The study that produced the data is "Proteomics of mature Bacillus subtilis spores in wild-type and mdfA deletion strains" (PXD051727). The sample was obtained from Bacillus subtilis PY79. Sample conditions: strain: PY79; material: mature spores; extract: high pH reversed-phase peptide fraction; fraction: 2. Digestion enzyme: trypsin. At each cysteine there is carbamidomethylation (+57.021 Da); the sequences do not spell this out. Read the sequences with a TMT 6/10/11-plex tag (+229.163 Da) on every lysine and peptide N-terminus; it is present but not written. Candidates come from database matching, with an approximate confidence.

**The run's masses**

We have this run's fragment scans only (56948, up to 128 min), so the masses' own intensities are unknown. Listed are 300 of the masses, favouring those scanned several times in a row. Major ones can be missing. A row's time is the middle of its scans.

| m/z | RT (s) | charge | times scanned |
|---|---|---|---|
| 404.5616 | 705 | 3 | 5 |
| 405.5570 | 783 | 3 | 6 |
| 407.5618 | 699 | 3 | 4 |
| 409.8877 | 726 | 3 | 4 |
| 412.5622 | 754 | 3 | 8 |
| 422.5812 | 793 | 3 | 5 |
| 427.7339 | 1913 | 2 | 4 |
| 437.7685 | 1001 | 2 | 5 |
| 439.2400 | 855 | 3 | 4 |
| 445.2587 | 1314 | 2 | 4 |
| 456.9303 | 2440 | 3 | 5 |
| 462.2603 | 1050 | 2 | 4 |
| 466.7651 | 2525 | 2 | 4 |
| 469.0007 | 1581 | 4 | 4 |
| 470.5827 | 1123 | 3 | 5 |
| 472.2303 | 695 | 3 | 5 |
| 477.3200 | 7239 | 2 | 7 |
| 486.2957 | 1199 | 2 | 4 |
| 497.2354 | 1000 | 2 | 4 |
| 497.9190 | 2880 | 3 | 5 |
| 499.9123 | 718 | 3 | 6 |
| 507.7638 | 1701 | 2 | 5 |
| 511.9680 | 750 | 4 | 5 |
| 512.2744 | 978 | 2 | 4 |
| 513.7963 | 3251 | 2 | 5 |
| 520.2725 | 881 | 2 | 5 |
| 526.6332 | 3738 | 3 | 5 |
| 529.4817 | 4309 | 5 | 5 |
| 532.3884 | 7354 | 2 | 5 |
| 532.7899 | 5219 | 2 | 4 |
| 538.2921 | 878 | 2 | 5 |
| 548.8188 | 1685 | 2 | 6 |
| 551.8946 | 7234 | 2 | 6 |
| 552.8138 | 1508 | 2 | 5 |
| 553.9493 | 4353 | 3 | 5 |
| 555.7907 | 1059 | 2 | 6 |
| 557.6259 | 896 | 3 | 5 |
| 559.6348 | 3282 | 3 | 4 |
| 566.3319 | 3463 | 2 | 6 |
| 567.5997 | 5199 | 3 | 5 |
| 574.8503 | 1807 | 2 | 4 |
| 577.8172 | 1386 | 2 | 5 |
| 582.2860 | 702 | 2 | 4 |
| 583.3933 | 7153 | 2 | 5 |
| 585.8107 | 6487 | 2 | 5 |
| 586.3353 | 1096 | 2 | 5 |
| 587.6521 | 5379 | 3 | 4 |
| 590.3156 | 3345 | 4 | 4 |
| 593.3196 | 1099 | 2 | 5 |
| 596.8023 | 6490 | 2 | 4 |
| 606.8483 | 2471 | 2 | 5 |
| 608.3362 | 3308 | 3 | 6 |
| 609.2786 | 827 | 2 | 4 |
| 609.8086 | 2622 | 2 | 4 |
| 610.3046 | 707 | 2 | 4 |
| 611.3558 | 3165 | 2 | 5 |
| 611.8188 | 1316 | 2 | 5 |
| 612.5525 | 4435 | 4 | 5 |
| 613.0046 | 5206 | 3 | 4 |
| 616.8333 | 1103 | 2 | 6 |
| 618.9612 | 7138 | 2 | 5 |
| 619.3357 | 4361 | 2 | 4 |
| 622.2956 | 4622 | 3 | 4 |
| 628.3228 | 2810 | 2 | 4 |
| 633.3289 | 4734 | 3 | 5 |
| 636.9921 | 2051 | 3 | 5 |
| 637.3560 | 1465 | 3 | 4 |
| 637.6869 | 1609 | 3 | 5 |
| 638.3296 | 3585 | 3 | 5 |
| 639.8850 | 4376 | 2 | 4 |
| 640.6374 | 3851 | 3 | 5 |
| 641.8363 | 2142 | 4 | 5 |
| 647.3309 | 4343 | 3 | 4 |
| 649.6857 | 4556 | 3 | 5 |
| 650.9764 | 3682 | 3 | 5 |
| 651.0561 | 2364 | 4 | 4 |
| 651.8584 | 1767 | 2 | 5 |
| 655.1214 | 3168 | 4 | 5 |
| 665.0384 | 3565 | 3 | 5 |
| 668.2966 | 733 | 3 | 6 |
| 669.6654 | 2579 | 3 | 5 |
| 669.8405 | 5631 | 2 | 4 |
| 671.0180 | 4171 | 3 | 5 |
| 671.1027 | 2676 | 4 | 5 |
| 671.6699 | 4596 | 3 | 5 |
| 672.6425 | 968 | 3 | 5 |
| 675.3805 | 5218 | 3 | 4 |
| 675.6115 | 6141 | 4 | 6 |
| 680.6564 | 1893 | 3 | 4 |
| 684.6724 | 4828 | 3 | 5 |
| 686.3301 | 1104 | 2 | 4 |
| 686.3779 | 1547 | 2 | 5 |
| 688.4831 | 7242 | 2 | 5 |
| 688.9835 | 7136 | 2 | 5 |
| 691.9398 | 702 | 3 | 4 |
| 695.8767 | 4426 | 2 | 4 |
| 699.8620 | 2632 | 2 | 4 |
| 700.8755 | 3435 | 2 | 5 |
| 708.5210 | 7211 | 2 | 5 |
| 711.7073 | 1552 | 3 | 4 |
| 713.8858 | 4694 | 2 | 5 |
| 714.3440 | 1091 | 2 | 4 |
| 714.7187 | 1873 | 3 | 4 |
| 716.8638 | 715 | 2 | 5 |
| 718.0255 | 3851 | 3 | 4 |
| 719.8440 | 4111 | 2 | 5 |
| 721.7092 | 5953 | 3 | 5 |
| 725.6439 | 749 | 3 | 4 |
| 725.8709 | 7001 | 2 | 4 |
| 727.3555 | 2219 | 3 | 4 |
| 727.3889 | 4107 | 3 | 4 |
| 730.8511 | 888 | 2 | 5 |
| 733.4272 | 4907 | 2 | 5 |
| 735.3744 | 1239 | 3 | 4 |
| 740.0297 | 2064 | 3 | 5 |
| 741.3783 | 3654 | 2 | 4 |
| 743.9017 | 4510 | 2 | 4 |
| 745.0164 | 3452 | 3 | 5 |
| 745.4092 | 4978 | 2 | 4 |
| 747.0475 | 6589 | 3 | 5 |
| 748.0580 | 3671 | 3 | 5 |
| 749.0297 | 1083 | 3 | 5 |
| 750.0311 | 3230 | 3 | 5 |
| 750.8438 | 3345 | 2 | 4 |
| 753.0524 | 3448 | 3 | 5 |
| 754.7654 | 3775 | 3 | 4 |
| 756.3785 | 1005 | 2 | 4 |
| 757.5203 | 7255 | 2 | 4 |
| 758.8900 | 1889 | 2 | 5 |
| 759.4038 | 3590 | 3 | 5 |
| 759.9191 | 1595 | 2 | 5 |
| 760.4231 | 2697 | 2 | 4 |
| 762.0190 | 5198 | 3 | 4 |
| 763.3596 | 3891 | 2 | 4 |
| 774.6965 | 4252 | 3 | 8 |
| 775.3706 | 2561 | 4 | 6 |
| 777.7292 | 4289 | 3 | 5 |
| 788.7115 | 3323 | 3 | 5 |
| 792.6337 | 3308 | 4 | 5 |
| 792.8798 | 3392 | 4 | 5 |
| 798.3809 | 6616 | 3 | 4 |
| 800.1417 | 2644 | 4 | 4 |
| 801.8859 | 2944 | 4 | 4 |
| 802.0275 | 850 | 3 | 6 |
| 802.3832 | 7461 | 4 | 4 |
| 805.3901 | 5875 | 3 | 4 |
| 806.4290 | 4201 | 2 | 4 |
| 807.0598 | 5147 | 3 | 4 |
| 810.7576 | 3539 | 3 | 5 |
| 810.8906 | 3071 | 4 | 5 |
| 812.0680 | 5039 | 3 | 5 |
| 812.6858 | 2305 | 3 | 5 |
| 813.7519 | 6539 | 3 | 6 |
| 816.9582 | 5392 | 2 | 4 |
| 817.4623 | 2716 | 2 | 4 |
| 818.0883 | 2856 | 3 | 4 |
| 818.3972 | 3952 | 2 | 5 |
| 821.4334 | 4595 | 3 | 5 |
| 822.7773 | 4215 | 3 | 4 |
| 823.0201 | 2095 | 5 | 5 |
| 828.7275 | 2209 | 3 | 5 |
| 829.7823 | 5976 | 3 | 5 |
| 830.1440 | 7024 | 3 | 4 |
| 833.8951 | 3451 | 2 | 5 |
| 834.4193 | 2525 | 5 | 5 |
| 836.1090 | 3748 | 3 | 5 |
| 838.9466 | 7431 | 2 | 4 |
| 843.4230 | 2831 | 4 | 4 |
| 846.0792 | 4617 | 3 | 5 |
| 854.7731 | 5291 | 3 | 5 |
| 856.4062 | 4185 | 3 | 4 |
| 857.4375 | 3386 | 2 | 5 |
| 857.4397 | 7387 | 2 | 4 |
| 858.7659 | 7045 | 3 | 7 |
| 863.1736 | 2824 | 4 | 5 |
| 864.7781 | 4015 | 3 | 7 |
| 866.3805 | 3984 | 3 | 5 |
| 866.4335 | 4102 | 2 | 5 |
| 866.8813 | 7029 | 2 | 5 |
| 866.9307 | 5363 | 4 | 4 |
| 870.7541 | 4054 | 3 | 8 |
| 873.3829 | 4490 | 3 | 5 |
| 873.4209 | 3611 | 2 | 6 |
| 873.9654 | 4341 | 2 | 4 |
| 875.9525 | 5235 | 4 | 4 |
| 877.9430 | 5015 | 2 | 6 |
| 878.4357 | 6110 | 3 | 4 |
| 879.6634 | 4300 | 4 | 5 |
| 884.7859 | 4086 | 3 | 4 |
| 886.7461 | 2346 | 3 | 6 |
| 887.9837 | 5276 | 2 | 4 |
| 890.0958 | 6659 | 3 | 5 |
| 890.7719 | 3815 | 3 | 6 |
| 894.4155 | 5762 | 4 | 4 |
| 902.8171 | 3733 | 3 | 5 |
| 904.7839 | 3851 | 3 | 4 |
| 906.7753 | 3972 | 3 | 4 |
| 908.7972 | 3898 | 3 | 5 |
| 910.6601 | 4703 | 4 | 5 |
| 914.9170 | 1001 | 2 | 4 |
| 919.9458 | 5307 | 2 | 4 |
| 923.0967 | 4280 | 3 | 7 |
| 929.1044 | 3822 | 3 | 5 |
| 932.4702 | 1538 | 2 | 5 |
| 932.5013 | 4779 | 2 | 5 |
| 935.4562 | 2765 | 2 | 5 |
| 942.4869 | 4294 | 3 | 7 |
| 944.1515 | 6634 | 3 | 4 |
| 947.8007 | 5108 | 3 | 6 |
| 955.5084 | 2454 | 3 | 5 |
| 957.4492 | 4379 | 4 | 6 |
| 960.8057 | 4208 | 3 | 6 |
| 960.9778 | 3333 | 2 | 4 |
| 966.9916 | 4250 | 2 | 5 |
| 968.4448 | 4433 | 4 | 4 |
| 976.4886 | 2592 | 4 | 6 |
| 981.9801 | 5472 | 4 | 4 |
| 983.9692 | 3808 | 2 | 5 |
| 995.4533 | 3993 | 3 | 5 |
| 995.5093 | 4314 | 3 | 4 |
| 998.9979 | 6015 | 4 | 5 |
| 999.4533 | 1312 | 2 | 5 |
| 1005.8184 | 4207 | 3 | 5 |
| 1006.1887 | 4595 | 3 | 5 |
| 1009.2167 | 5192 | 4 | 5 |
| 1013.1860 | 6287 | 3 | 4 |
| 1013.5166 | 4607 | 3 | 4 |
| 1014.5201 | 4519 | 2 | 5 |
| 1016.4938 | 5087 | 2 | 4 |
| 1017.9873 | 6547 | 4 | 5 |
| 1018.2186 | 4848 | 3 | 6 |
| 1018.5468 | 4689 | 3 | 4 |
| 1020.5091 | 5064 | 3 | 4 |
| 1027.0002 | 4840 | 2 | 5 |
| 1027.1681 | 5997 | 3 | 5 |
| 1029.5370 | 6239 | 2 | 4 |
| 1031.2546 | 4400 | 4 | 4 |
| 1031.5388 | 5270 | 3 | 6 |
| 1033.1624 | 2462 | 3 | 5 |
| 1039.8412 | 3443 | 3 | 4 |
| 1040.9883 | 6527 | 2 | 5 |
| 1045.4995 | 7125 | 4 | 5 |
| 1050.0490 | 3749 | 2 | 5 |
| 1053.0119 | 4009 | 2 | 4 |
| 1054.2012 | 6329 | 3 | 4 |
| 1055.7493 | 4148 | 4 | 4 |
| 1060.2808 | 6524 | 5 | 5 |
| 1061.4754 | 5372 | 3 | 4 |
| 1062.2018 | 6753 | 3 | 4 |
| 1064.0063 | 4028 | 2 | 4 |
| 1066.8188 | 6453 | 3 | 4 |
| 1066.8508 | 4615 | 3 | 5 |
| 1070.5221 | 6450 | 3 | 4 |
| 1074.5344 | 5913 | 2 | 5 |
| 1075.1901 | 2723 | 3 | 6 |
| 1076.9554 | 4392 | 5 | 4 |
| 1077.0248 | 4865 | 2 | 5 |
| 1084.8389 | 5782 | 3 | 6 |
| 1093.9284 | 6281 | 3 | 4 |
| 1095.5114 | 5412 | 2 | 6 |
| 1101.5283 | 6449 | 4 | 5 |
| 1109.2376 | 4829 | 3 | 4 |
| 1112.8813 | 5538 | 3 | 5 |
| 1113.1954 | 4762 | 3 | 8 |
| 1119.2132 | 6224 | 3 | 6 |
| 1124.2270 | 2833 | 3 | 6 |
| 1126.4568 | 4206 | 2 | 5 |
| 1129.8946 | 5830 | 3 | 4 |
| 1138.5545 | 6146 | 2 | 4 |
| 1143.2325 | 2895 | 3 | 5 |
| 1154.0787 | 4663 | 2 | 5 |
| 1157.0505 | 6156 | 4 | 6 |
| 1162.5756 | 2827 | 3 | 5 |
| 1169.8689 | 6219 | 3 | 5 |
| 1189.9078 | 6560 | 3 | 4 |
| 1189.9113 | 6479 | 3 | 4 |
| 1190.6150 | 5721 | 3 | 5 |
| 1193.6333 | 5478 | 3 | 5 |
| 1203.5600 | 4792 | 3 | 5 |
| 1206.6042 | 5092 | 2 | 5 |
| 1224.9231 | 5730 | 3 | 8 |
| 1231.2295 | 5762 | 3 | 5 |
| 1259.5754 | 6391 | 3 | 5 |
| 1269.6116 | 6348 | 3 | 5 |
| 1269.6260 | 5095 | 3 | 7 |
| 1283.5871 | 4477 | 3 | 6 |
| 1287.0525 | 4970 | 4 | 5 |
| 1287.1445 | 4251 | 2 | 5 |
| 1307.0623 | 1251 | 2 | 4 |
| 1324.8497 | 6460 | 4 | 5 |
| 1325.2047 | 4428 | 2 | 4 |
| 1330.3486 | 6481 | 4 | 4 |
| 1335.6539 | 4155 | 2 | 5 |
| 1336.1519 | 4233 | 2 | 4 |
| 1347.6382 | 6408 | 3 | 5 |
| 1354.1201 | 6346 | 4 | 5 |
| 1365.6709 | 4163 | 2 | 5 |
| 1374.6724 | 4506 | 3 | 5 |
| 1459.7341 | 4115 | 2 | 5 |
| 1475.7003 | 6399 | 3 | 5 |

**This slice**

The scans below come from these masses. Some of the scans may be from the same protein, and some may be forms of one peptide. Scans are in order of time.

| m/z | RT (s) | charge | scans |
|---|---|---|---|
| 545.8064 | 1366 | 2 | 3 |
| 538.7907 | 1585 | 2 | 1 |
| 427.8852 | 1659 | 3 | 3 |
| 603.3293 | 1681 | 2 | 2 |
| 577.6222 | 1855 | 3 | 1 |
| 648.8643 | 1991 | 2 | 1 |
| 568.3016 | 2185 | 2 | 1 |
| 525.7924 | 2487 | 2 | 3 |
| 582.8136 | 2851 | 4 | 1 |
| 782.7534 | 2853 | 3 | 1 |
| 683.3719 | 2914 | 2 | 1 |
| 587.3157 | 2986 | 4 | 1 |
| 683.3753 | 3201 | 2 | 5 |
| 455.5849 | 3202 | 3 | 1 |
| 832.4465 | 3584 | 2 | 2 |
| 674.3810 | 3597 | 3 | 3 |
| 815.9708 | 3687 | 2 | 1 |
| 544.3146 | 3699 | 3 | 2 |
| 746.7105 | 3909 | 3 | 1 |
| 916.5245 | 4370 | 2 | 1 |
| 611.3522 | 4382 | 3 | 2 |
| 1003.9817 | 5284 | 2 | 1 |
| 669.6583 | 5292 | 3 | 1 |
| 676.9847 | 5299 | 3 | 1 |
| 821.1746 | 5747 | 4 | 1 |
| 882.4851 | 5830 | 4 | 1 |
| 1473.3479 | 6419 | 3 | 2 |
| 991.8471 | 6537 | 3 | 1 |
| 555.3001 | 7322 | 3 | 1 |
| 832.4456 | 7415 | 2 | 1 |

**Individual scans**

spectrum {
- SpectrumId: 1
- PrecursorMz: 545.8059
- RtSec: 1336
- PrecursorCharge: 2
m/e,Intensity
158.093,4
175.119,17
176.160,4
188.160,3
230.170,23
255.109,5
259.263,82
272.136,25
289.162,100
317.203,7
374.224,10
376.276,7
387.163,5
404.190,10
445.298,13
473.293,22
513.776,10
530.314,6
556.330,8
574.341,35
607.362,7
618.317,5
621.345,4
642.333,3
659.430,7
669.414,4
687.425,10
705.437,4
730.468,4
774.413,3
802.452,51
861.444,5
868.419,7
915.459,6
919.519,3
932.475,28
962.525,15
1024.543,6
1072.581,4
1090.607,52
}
Best hit: SGVTIDNR, 99%
Assignments:
158.093: y1-NH3
175.119: y1
230.170: cleaved tag
272.136: y2-NH3
289.162: y2
317.203: b1
374.224: b2
387.163: y3-NH3
404.190: y3
445.298: a3
473.293: b3
556.330: b4-H2O
574.341: b4
618.317: y5
659.430: a5
669.414: b5-H2O
687.425: b5
774.413: y7
802.452: b6
1090.607: prec

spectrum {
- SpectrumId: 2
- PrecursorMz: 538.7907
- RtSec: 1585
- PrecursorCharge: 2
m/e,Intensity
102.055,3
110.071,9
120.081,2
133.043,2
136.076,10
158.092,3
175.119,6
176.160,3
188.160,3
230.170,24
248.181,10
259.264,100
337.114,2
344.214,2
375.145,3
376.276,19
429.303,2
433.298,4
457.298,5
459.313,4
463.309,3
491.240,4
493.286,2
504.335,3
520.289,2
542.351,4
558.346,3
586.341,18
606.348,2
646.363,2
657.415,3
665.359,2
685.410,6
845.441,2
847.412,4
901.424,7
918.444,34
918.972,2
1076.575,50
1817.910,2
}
Best hit: GGIEVCGR, 90%
Assignments:
102.055: immonium E
133.043: immonium C(cam)
158.092: y1-NH3
175.119: y1
230.170: cleaved tag
344.214: b2
375.145: y3-NH3
429.303: a3
457.298: b3
491.240: y4
558.346: a4
586.341: b4
657.415: a5
685.410: b5
845.441: b6
1076.575: prec

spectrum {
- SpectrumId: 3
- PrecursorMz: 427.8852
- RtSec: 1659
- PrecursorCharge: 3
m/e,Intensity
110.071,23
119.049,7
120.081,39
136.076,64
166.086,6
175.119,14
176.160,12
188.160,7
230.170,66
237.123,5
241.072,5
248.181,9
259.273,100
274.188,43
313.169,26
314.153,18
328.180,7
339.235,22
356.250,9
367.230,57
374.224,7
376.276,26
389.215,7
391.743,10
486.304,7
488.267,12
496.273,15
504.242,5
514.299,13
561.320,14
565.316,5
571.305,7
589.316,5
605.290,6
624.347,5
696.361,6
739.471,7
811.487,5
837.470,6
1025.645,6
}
Best hit: HFYTN(+0.98)DVR, 99%
Assignments:
110.071: immonium H
120.081: immonium F
136.076: immonium Y
175.119: y1
230.170: cleaved tag
274.188: y2
339.235: a1
367.230: b1
389.215: y3
486.304: a2
504.242: y4
514.299: b2
605.290: y5

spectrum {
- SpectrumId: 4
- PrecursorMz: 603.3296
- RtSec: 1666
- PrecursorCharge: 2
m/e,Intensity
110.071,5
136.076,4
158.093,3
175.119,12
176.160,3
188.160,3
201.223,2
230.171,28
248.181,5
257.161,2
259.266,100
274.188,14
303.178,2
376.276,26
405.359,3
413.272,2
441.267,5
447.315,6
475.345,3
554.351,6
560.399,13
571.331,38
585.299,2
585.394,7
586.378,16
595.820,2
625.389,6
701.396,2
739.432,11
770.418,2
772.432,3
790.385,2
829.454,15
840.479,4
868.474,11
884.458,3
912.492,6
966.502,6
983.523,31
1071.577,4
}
Best hit: M(+15.99)GALANEVR, 90%
Assignments:
158.093: y1-NH3
175.119: y1
230.171: cleaved tag
257.161: y2-NH3
274.188: y2
441.267: b3-CH4SO
554.351: b4-CH4SO
571.331: prec-CH4SO++
625.389: b5-CH4SO
701.396: y6
739.432: b6-CH4SO
772.432: y7
829.454: y8
868.474: b7-CH4SO

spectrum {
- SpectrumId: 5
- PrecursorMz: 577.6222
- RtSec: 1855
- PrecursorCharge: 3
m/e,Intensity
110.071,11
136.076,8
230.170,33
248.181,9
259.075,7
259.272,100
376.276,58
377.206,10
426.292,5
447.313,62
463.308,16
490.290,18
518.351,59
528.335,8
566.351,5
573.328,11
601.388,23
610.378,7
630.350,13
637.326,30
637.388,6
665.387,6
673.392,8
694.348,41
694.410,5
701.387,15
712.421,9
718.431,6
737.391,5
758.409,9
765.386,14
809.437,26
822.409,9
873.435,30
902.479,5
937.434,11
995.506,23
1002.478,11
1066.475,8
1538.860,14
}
Best hit: M(+31.99)LMGAGDEM(+15.99)AAK, 70%; MLM(+31.99)GAGDEM(+15.99)AAK, 20%
Assignments for the leading candidate:
230.170: cleaved tag
376.276: y1
447.313: y2
518.351: y3
601.388: y4-CH4SO
637.326: b3
665.387: y4
694.348: b4
737.391: a5
765.386: b5
822.409: b6
902.479: y7-CH4SO
937.434: b7
1066.475: b8

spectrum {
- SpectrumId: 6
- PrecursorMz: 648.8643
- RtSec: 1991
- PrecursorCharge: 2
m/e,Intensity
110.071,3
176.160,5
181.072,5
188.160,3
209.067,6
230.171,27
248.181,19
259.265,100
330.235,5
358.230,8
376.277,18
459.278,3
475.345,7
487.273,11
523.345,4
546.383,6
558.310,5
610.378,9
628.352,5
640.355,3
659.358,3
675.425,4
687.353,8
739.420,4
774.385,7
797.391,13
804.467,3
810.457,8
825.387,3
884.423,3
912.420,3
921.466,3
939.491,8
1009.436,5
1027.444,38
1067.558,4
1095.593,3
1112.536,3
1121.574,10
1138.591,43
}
Best hit: QEAESFK, 99%
Assignments:
230.171: cleaved tag
330.235: a1
358.230: b1
376.277: y1
459.278: a2
487.273: b2
523.345: y2
558.310: b3
610.378: y3
640.355: prec-NH3++
659.358: a4
687.353: b4
739.420: y4
774.385: b5
810.457: y5

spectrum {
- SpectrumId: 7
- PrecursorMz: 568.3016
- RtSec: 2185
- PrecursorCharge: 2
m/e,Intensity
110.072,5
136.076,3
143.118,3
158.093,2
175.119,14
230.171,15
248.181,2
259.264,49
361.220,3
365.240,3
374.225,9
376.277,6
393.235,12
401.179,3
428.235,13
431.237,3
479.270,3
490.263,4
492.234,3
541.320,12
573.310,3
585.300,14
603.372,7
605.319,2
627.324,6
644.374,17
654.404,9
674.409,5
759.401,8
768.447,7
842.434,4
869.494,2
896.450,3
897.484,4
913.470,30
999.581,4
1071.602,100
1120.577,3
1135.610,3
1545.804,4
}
Best hit: M(+15.99)DLLNER, 90%
Assignments:
158.093: y1-NH3
175.119: y1
230.171: cleaved tag
401.179: y3-NH3
428.235: b2-CH4SO
492.234: b2
541.320: b3-CH4SO
605.319: b3
644.374: y5
654.404: b4-CH4SO
759.401: y6
768.447: b5-CH4SO

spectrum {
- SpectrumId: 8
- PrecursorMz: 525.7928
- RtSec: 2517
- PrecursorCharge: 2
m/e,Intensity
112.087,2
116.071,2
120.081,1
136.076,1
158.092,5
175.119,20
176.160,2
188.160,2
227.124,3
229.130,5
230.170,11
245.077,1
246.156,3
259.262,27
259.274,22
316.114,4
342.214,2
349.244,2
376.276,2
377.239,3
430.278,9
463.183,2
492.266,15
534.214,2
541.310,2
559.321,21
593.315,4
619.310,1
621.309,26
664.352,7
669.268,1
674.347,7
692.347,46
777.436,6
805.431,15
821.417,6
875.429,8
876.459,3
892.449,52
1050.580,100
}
Best hit: FDEAIAR, 99%
Assignments:
112.087: immonium R-NH3
120.081: immonium F
158.092: y1-NH3
175.119: y1
229.130: y2-NH3
230.170: cleaved tag
245.077: internal-DE
246.156: y2
316.114: internal-DEA
342.214: y3-NH3
349.244: a1
377.239: b1
430.278: y4
492.266: b2
541.310: y5-H2O
559.321: y5
593.315: a3
621.309: b3
664.352: a4
674.347: y6
692.347: b4
777.436: a5
805.431: b5
1050.580: prec

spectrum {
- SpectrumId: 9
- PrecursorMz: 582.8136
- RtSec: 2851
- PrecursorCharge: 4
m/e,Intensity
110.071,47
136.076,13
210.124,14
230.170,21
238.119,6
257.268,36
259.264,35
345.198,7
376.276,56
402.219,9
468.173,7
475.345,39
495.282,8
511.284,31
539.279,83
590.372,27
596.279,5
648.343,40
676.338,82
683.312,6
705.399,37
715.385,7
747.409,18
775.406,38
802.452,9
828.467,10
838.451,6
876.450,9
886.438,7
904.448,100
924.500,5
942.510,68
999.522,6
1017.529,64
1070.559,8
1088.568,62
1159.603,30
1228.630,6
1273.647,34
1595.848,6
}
Best hit: DGHHVELAANIGT(-18.01)PDDVK, 85%
Assignments:
110.071: immonium H
230.170: cleaved tag
238.119: internal-GT(-18.01)P
345.198: b1
376.276: y1
402.219: b2
475.345: y2
511.284: a3
539.279: b3
590.372: y3
648.343: a4
676.338: b4
705.399: y4
747.409: a5
775.406: b5
802.452: y5
876.450: a6
886.438: b6-H2O
904.448: b6
924.500: y7-H2O
942.510: y7
999.522: b7-H2O
1017.529: b7
1070.559: b8-H2O
1088.568: b8
1159.603: b9
1273.647: b10

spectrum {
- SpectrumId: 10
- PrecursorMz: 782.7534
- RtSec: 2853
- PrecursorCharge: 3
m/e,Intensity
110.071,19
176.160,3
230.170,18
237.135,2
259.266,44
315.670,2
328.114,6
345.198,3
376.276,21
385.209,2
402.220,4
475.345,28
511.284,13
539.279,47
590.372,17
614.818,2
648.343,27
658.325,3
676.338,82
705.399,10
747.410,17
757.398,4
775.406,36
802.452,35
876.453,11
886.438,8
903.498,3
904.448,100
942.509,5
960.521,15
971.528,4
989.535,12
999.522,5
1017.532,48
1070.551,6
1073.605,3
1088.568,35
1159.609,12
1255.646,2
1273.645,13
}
Relative to scan 9, this peptide measures about 18.01 Da heavier. Recurring here: scan 9's b8, b9, b10, y1, y2, y3, y4 and y5. Moved by the same mass: that scan's y7 to 960.521.
Best hit: DGHHVELAANIGTPDDVK, 99%
Assignments:
110.071: immonium H
230.170: cleaved tag
237.135: internal-HV
328.114: internal-PDD
345.198: b1
376.276: y1
385.209: internal-ELAA
402.220: b2
475.345: y2
511.284: a3
539.279: b3
590.372: y3
648.343: a4
658.325: b4-H2O
676.338: b4
705.399: y4
747.410: a5
757.398: b5-H2O
775.406: b5
802.452: y5
876.453: a6
886.438: b6-H2O
903.498: y6
904.448: b6
942.509: y7-H2O
960.521: y7
989.535: a7
999.522: b7-H2O
1017.532: b7
1070.551: b8-H2O
1073.605: y8
1088.568: b8
1159.609: b9
1255.646: b10-H2O
1273.645: b10

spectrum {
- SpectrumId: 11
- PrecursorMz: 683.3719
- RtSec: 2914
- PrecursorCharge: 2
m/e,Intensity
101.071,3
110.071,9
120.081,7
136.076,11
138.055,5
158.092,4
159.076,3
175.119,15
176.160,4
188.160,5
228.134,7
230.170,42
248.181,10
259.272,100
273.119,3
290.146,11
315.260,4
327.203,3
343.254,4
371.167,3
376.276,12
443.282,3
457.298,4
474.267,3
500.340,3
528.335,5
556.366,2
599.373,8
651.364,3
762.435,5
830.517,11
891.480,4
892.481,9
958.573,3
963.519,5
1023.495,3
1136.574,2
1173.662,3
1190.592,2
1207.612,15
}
Best hit: LNAAYEAIDR as its M+1 isotope, 99%
Assignments:
136.076: immonium Y
158.092: y1-NH3
175.119: y1
230.170: cleaved tag
273.119: y2-NH3
290.146: y2
315.260: a1
343.254: b1
457.298: b2
474.267: y4
500.340: a3
528.335: b3
599.373: b4
762.435: b5
891.480: b6
892.481: b6 iso1

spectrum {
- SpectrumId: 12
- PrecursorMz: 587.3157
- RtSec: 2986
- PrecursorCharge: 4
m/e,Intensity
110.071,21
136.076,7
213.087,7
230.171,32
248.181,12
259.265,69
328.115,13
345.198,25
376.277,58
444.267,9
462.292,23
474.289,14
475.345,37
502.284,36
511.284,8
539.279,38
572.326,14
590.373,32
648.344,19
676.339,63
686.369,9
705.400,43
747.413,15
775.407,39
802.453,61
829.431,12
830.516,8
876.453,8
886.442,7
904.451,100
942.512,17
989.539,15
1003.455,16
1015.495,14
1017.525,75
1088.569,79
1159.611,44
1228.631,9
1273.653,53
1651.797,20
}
Same neutral mass as scan 10, at another charge, but 2 min later. Recurring here: scan 10's b8, b9, b10, y1, y2, y3, y4 and y5.
Best hit: DGHHVELAANIGTPDDVK, 99%
Assignments:
110.071: immonium H
213.087: internal-PD
230.171: cleaved tag
328.115: internal-PDD
345.198: b1
376.277: y1
475.345: y2
511.284: a3
539.279: b3
590.373: y3
648.344: a4
676.339: b4
705.400: y4
747.413: a5
775.407: b5
802.453: y5
876.453: a6
886.442: b6-H2O
904.451: b6
942.512: y7-H2O
1088.569: b8
1159.611: b9
1273.653: b10

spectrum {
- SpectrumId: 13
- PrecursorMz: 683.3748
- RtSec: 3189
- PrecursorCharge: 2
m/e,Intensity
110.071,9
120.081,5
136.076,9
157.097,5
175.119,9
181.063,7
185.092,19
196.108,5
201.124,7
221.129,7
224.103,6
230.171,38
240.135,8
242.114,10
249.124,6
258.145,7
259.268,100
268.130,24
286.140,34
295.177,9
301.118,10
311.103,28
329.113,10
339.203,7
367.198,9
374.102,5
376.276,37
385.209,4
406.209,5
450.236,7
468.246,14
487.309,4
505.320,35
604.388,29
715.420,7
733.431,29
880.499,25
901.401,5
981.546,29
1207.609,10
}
Best hit: LNAAYEAIDR as its M+1 isotope, 50%
Assignments:
136.076: immonium Y
175.119: y1
230.171: cleaved tag

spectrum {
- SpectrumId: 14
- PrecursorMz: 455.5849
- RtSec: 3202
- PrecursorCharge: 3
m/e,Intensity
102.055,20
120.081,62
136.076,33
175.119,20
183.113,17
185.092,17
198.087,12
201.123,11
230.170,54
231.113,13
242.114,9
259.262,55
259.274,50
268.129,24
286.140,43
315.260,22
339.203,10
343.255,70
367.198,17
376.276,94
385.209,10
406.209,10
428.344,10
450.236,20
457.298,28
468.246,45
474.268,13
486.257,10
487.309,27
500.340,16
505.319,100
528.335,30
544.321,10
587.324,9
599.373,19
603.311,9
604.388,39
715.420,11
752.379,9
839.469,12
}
Best hit: LNAAYEAIDR, 99%
Assignments:
102.055: immonium E
136.076: immonium Y
175.119: y1
230.170: cleaved tag
315.260: a1
343.255: b1
457.298: b2
474.268: y4
500.340: a3
528.335: b3
599.373: b4
603.311: y5

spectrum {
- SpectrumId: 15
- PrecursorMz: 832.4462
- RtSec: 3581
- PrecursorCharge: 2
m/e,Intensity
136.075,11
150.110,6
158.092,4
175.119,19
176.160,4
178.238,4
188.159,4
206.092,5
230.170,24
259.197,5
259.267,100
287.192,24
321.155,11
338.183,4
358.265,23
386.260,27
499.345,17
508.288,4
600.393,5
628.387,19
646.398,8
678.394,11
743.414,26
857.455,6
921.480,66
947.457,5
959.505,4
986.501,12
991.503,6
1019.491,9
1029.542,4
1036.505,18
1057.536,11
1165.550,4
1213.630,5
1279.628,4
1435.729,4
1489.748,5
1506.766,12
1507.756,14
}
Best hit: GVLEN(+0.98)GGEAVGLYR, 99%
Assignments:
136.075: immonium Y
158.092: y1-NH3
175.119: y1
230.170: cleaved tag
259.197: a1
287.192: b1
321.155: y2-NH3
338.183: y2
358.265: a2
386.260: b2
499.345: b3
508.288: y4
600.393: a4
628.387: b4
678.394: y6
743.414: b5
857.455: b7
921.480: y9
986.501: b8
1029.542: a9
1036.505: y10
1057.536: b9
1165.550: y11
1213.630: b11

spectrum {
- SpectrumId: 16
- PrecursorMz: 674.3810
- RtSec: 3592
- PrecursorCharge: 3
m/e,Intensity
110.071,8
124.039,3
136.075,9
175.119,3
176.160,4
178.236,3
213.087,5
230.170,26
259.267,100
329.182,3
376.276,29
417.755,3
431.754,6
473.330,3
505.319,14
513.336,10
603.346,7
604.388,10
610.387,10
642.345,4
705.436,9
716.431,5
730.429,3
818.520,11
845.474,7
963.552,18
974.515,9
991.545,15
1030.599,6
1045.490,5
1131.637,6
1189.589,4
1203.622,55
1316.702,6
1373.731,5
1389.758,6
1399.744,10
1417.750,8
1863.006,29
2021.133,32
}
Best hit: AYRLEEPDLTVEK, 99%
Assignments:
136.075: immonium Y
213.087: internal-PD
230.170: cleaved tag
376.276: y1
431.754: b5++
505.319: y2
603.346: b3-NH3
604.388: y3
705.436: y4
716.431: b4-NH3
818.520: y5
845.474: b5-NH3
963.552: a6
974.515: b6-NH3
991.545: b6
1030.599: y7
1203.622: b8
1316.702: b9
1389.758: a10
1399.744: b10-H2O
1417.750: b10
2021.133: prec

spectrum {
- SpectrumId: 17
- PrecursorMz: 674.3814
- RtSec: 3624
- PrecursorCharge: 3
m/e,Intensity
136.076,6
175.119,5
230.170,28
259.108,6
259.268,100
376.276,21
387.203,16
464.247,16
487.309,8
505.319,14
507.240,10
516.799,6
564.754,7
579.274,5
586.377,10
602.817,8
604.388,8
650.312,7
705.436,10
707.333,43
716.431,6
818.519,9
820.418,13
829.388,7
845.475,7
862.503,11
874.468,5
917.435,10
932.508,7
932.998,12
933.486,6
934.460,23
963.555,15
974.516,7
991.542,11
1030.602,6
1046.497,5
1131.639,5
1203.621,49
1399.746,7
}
Same precursor as scan 16. Recurring here: that scan's b6, b8, y1, y2, y3, y4, y5 and y7.
Best hit: AYRLEEPDLTVEK, 99%
Assignments:
136.076: immonium Y
230.170: cleaved tag
376.276: y1
487.309: y2-H2O
505.319: y2
586.377: y3-H2O
604.388: y3
705.436: y4
716.431: b4-NH3
818.519: y5
845.475: b5-NH3
862.503: b5
974.516: b6-NH3
991.542: b6
1030.602: y7
1203.621: b8
1399.746: b10-H2O

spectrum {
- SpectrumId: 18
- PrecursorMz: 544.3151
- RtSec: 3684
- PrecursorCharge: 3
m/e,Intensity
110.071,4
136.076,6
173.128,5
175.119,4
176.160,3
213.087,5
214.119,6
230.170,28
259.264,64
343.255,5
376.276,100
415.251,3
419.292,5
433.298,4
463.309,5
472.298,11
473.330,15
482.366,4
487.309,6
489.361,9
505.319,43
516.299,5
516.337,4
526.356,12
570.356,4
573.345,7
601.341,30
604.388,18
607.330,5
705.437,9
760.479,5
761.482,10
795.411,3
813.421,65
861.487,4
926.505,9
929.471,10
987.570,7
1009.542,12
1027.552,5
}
Relative to scan 16, the neutral mass is about 390.20 Da lighter. The peaks in common include that scan's y1, y2, y3 and y4. Moved by the same mass: that scan's b6 to 601.341 (b3 here), b8 to 813.421 (b5 here), b9 to 926.505 (b6 here), b10 to 1027.552 (b7 here).
Best hit: LEEPDLTVEK, 99%
Assignments:
213.087: internal-PD
230.170: cleaved tag
343.255: b1
376.276: y1
472.298: b2
487.309: y2-H2O
505.319: y2
573.345: a3
601.341: b3
604.388: y3
705.437: y4
795.411: b5-H2O
813.421: b5
926.505: b6
1009.542: b7-H2O
1027.552: b7

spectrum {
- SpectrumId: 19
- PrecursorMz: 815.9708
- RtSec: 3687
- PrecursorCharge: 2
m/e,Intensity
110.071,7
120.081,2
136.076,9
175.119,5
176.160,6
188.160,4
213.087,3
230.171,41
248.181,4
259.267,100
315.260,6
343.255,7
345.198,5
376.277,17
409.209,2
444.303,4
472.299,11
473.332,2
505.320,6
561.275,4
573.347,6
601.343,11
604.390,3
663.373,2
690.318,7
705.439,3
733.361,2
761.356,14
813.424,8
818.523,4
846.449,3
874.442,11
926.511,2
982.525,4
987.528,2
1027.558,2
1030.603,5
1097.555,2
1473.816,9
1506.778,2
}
The same neutral mass as scan 18, in a different charge state and at about the same time. Shared peaks include scan 18's b3, b5, b6, b7, y1, y2, y3 and y4.
Best hit: LEEPDLTVEK, 99%
Assignments:
230.171: cleaved tag
315.260: a1
343.255: b1
376.277: y1
444.303: a2
472.299: b2
505.320: y2
573.347: a3
601.343: b3
604.390: y3
705.439: y4
813.424: b5
818.523: y5
926.511: b6
1027.558: b7
1030.603: y7

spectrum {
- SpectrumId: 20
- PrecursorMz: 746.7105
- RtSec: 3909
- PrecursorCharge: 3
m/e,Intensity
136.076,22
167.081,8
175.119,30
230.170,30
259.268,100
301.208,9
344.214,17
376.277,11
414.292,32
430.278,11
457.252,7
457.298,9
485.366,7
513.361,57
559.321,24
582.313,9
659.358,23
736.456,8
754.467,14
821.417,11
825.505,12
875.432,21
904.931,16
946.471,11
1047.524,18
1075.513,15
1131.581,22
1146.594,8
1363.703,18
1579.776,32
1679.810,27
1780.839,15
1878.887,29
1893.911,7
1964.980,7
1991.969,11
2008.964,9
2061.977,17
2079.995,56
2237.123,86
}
Relative to scan 8, the neutral mass is about 1187.54 Da heavier. Shared peaks include scan 8's y1, y4 and y5. Shifted by that mass: scan 8's b2 to 1679.810 (b13 here).
Best hit: NISDSEAEVSRFDEAIAR, 99%
Assignments:
175.119: y1
230.170: cleaved tag
344.214: b1
430.278: y4
457.298: b2
559.321: y5
582.313: y10++
659.358: b4
821.417: y7
875.432: b6
904.931: b14++
946.471: b7
1047.524: y9-NH3
1075.513: b8
1146.594: y10-NH3
1363.703: y12
1579.776: y14
1679.810: b13

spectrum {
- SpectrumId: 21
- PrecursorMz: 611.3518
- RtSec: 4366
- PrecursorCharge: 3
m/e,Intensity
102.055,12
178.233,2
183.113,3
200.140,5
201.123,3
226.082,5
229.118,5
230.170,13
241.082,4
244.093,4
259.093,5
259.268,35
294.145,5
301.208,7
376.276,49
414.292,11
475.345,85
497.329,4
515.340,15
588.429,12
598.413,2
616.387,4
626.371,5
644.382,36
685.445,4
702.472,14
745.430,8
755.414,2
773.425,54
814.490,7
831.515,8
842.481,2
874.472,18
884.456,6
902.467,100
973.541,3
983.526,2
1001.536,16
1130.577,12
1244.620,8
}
Best hit: ALTEEEVENIVK, 99%
Assignments:
102.055: immonium E
201.123: internal-EV-CO
226.082: internal-EN-H2O
229.118: internal-EV
230.170: cleaved tag
241.082: internal-EE-H2O
244.093: internal-EN
259.093: internal-EE
301.208: b1
376.276: y1
414.292: b2
475.345: y2
497.329: b3-H2O
515.340: b3
588.429: y3
616.387: a4
626.371: b4-H2O
644.382: b4
685.445: y4-NH3
702.472: y4
745.430: a5
755.414: b5-H2O
773.425: b5
814.490: y5-NH3
831.515: y5
874.472: a6
884.456: b6-H2O
902.467: b6
973.541: a7
983.526: b7-H2O
1001.536: b7
1130.577: b8
1244.620: b9

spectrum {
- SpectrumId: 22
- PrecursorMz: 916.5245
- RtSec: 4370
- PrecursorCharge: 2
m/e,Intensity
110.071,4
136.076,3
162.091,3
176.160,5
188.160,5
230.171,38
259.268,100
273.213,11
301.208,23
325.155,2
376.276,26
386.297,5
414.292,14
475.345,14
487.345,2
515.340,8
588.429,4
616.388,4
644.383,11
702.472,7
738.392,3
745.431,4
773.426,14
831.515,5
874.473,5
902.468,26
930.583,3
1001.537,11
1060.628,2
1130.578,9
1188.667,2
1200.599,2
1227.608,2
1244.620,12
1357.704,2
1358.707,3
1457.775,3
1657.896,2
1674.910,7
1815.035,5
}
The same neutral mass as scan 21, at another charge and at about the same time. The peaks in common include that scan's b7, b8, b9, y1, y2, y3, y4 and y5.
Best hit: ALTEEEVENIVK, 99%
Assignments:
230.171: cleaved tag
273.213: a1
301.208: b1
376.276: y1
386.297: a2
414.292: b2
475.345: y2
487.345: a3
515.340: b3
588.429: y3
616.388: a4
644.383: b4
702.472: y4
745.431: a5
773.426: b5
831.515: y5
874.473: a6
902.468: b6
930.583: y6
1001.537: b7
1130.578: b8
1188.667: y8
1244.620: b9
1357.704: b10
1358.707: b10 iso1

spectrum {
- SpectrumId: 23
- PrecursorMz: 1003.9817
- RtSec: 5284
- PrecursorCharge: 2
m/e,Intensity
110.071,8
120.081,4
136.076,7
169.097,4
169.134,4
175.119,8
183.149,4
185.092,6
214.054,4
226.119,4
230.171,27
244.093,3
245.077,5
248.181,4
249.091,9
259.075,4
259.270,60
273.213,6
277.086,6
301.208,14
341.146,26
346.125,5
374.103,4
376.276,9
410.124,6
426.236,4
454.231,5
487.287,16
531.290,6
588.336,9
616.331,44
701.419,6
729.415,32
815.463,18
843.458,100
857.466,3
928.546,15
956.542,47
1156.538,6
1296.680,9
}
Best hit: AWELNLPAGDLSTM(+15.99)ED, 99%
Assignments:
169.097: internal-PA
226.119: internal-PAG
230.171: cleaved tag
244.093: internal-AGD
245.077: y2-H2O
249.091: internal-TM(+15.99)
259.075: internal-M(+15.99)E-H2O
273.213: a1
277.086: internal-M(+15.99)E
301.208: b1
341.146: internal-PAGD
346.125: y3-CH4SO
410.124: y3
454.231: internal-PAGDL
487.287: b2
588.336: a3
616.331: b3
701.419: a4
729.415: b4
815.463: a5
843.458: b5
928.546: a6
956.542: b6
1296.680: b10

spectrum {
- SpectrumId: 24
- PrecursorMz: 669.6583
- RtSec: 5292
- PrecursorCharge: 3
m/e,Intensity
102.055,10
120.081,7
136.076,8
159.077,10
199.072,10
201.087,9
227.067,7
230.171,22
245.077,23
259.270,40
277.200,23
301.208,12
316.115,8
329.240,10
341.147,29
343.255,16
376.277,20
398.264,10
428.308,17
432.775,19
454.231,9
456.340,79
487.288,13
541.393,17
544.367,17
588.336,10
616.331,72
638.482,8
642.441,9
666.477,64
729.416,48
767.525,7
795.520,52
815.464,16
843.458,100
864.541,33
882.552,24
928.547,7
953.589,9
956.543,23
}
The same neutral mass as scan 23, in a different charge state and at about the same time. The peaks in common include scan 23's b1, b2, b3, b4, b5 and b6.
Best hit: AWELNLPAGDLSTM(+15.99)ED, 90%
Assignments:
102.055: immonium E
230.171: cleaved tag
245.077: y2-H2O
301.208: b1
341.147: internal-PAGD
454.231: internal-PAGDL
487.288: b2
588.336: a3
616.331: b3
729.416: b4
815.464: a5
843.458: b5
928.547: a6
956.543: b6

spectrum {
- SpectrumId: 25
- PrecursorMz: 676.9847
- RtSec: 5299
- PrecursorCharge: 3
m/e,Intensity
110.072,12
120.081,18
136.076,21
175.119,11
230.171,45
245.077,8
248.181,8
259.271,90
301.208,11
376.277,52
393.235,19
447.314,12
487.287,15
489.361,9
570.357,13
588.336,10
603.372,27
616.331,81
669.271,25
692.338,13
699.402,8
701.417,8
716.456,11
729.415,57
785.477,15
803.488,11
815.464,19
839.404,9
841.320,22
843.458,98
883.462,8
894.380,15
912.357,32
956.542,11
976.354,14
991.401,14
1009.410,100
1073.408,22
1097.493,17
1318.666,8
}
Against scan 24, this peptide measures about 21.98 Da heavier. Shared peaks include that scan's b1, b2, b3, b4, b5 and b6.
Best hit: AWELNLPAGDLSTM(+15.99)ED with a sodium ion in place of a proton (+21.982 Da) (unlocalised), 90%
Assignments:
230.171: cleaved tag
245.077: y2-H2O
301.208: b1
487.287: b2
588.336: a3
616.331: b3
701.417: a4
729.415: b4
815.464: a5
841.320: y8-CH4SO
843.458: b5
912.357: y9-CH4SO
956.542: b6
976.354: y9
1009.410: y10-CH4SO
1073.408: y10
1318.666: b10

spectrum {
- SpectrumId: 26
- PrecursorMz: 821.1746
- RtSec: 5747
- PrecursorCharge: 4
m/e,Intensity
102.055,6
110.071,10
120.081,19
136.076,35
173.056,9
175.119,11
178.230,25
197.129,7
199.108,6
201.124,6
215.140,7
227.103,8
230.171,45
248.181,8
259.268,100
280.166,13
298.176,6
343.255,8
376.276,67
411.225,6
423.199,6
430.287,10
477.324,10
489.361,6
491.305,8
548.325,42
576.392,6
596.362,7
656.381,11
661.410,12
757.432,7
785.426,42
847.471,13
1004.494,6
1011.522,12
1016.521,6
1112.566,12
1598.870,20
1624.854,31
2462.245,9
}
Best hit: LSPEEPETPGLTM(+15.99)TETYTLVDALGDK, 90%
Assignments:
102.055: immonium E
136.076: immonium Y
173.056: internal-GD
197.129: internal-LT-H2O
199.108: internal-TP
215.140: internal-LT
227.103: internal-PE
230.171: cleaved tag
343.255: b1
376.276: y1
430.287: b2
491.305: y2
548.325: y3
656.381: b4
661.410: y4
757.432: a5
785.426: b5
847.471: y6
1011.522: b7
1112.566: b8

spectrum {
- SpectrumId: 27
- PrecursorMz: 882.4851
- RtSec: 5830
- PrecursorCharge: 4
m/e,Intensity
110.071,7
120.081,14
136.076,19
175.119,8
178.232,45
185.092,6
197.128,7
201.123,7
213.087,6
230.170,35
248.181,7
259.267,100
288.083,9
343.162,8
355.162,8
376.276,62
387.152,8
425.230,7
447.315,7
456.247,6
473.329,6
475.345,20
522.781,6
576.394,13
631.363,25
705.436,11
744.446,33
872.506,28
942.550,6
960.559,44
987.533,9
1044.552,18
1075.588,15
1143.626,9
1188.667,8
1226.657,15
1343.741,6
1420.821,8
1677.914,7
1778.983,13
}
Best hit: AATGTIQN(+0.98)GVTVIVDGINGDVIIDPSAETVK, 90%
Assignments:
185.092: internal-PS
201.123: internal-VT
213.087: internal-DP
230.170: cleaved tag
376.276: y1
475.345: y2
576.394: y3
631.363: b5
705.436: y4
744.446: b6
872.506: b7
942.550: y7-H2O
960.559: y7
987.533: b8
1044.552: b9
1075.588: y8
1143.626: b10
1188.667: y9
1226.657: b11-H2O
1343.741: b12

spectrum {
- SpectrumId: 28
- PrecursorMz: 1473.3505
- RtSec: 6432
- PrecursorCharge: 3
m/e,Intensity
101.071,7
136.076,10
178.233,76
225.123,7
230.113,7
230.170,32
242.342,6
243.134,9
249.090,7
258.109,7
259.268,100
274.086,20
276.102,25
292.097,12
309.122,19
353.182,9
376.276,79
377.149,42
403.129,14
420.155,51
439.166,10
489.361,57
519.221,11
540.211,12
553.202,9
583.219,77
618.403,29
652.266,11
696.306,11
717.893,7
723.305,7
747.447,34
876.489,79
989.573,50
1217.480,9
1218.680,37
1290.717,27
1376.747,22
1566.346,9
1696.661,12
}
Best hit: not identified

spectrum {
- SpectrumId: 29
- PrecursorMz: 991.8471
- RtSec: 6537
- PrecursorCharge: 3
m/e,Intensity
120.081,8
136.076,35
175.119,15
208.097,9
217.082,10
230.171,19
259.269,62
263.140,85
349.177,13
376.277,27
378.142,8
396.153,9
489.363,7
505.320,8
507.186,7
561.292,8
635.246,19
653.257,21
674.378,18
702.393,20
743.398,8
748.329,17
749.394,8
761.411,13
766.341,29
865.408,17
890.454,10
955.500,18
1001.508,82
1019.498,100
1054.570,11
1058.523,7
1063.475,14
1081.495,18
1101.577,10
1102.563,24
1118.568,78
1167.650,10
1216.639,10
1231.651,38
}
Best hit: PSM(+15.99)ISEEVIIVAEDLTPSDTAQLNR, 90%
Assignments:
175.119: y1
217.082: internal-SE
230.171: cleaved tag
561.292: b3
674.378: b4
702.393: y6
743.398: b5-H2O
761.411: b5
890.454: b6
955.500: b7-CH4SO
1001.508: y9
1019.498: b7
1054.570: b8-CH4SO
1102.563: y10
1118.568: b8
1167.650: b9-CH4SO
1231.651: b9

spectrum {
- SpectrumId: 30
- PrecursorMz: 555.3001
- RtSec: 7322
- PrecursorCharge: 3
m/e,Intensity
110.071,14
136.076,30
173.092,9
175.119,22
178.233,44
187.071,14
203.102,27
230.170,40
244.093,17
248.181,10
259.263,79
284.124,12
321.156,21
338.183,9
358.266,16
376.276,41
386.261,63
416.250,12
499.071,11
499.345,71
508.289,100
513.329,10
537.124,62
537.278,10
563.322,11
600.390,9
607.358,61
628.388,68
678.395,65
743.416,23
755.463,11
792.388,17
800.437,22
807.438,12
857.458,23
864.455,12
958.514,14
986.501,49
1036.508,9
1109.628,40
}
Same neutral mass as scan 15, at another charge, but 62 min later. The peaks in common include that scan's b5, b7, b8, y1, y2, y4, y6 and y10.
Best hit: GVLEN(+0.98)GGEAVGLYR, 99%
Assignments:
136.076: immonium Y
175.119: y1
187.071: internal-GE
230.170: cleaved tag
244.093: internal-GGE
321.156: y2-NH3
338.183: y2
358.266: a2
386.261: b2
499.345: b3
508.289: y4
600.390: a4
607.358: y5
628.388: b4
678.395: y6
743.416: b5
800.437: b6
807.438: y7
857.458: b7
864.455: y8
986.501: b8
1036.508: y10

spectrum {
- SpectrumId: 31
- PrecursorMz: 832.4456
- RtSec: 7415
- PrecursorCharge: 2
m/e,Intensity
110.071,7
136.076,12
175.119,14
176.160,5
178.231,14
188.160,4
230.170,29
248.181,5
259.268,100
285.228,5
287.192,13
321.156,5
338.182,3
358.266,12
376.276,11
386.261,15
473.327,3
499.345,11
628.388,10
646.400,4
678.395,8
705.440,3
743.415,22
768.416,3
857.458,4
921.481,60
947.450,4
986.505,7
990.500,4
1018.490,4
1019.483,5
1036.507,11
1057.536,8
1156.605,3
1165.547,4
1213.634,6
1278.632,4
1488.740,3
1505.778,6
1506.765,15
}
The same precursor as scan 15, but 64 min later. Recurring here: that scan's b9, b11, y1, y2, y6, y9, y10 and y11.
Best hit: GVLEN(+0.98)GGEAVGLYR, 99%
Assignments:
136.076: immonium Y
175.119: y1
230.170: cleaved tag
287.192: b1
321.156: y2-NH3
338.182: y2
358.266: a2
386.261: b2
499.345: b3
628.388: b4
678.395: y6
743.415: b5
857.458: b7
921.481: y9
986.505: b8
1018.490: y10-H2O
1019.483: y10-NH3
1036.507: y10
1057.536: b9
1156.605: b10
1165.547: y11
1213.634: b11
1278.632: y12

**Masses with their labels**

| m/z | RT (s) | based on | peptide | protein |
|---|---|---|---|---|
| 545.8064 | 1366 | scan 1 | SGVTIDNR | yqiG (or a close relative) |
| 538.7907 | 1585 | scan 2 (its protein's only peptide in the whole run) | GGIEVCGR | hisZ (rests on one peptide) |
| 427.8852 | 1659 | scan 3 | HFYTN(+0.98)DVR | pheS |
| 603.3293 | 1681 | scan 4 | M(+15.99)GALANEVR | pheS |
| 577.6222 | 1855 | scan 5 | M(+31.99)LMGAGDEM(+15.99)AAK (site uncertain) | acsA |
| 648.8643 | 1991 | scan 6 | QEAESFK | ptsI |
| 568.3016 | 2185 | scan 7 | M(+15.99)DLLNER | yqiG |
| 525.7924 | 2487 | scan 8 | FDEAIAR | ptsI |
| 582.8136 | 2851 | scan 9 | DGHHVELAANIGT(-18.01)PDDVK | ptsI |
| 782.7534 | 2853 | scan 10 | DGHHVELAANIGTPDDVK | ptsI |
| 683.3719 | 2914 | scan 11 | LNAAYEAIDR as its M+1 isotope | acsA |
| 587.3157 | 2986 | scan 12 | DGHHVELAANIGTPDDVK | ptsI |
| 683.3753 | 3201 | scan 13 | LNAAYEAIDR as its M+1 isotope (only a guess) | acsA, if the peptide is right |
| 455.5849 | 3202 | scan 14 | LNAAYEAIDR | acsA |
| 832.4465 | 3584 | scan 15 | GVLEN(+0.98)GGEAVGLYR | ptsI |
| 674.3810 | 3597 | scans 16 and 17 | AYRLEEPDLTVEK | ptsI |
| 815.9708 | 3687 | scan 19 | LEEPDLTVEK | ptsI |
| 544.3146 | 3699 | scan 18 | LEEPDLTVEK | ptsI |
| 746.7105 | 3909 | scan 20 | NISDSEAEVSRFDEAIAR | ptsI |
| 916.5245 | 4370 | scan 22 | ALTEEEVENIVK | yqiG |
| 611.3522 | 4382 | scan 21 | ALTEEEVENIVK | yqiG |
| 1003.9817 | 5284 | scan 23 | AWELNLPAGDLSTM(+15.99)ED | acsA |
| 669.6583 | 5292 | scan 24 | AWELNLPAGDLSTM(+15.99)ED | acsA |
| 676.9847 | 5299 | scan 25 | AWELNLPAGDLSTM(+15.99)ED + a sodium ion in place of a proton (+21.982 Da) (site open) | acsA |
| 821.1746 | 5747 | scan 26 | LSPEEPETPGLTM(+15.99)TETYTLVDALGDK | yqiG |
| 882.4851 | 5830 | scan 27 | AATGTIQN(+0.98)GVTVIVDGINGDVIIDPSAETVK | ptsI |
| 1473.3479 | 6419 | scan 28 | unassigned | - |
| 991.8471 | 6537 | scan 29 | PSM(+15.99)ISEEVIIVAEDLTPSDTAQLNR | ptsI |
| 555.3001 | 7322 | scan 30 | GVLEN(+0.98)GGEAVGLYR | ptsI |
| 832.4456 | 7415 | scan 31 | GVLEN(+0.98)GGEAVGLYR | ptsI |

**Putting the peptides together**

- Scans 1, 7, 21, 22 and 26: 4 peptides of Probable NADH-dependent flavin oxidoreductase YqiG (yqiG, P54524). These scans cover residues 16-23, 138-149, 227-252 and 279-285 of its 372 residues. 1 of the peptides could also come from a close relative.
- Scans 3 and 4: 2 peptides of Phenylalanine--tRNA ligase alpha subunit (pheS, P17921). These scans cover residues 57-65 and 329-336 of its 344 residues.
- Scans 5, 11, 14, 23, 24 and 25: 3 peptides of Acetyl-coenzyme A synthetase (acsA, P39062). These scans cover residues 42-51, 309-320 and 557-572 of its 572 residues. Scan 13 may belong here too.
- Scans 6, 8, 9, 10, 12, 15, 16, 17, 18, 19, 20, 27, 29, 30 and 31: 9 peptides of Phosphoenolpyruvate-protein phosphotransferase (ptsI, P08838). These scans cover residues 18-30, 32-49, 149-173, 207-237, 265-296 and 543-549 of its 570 residues.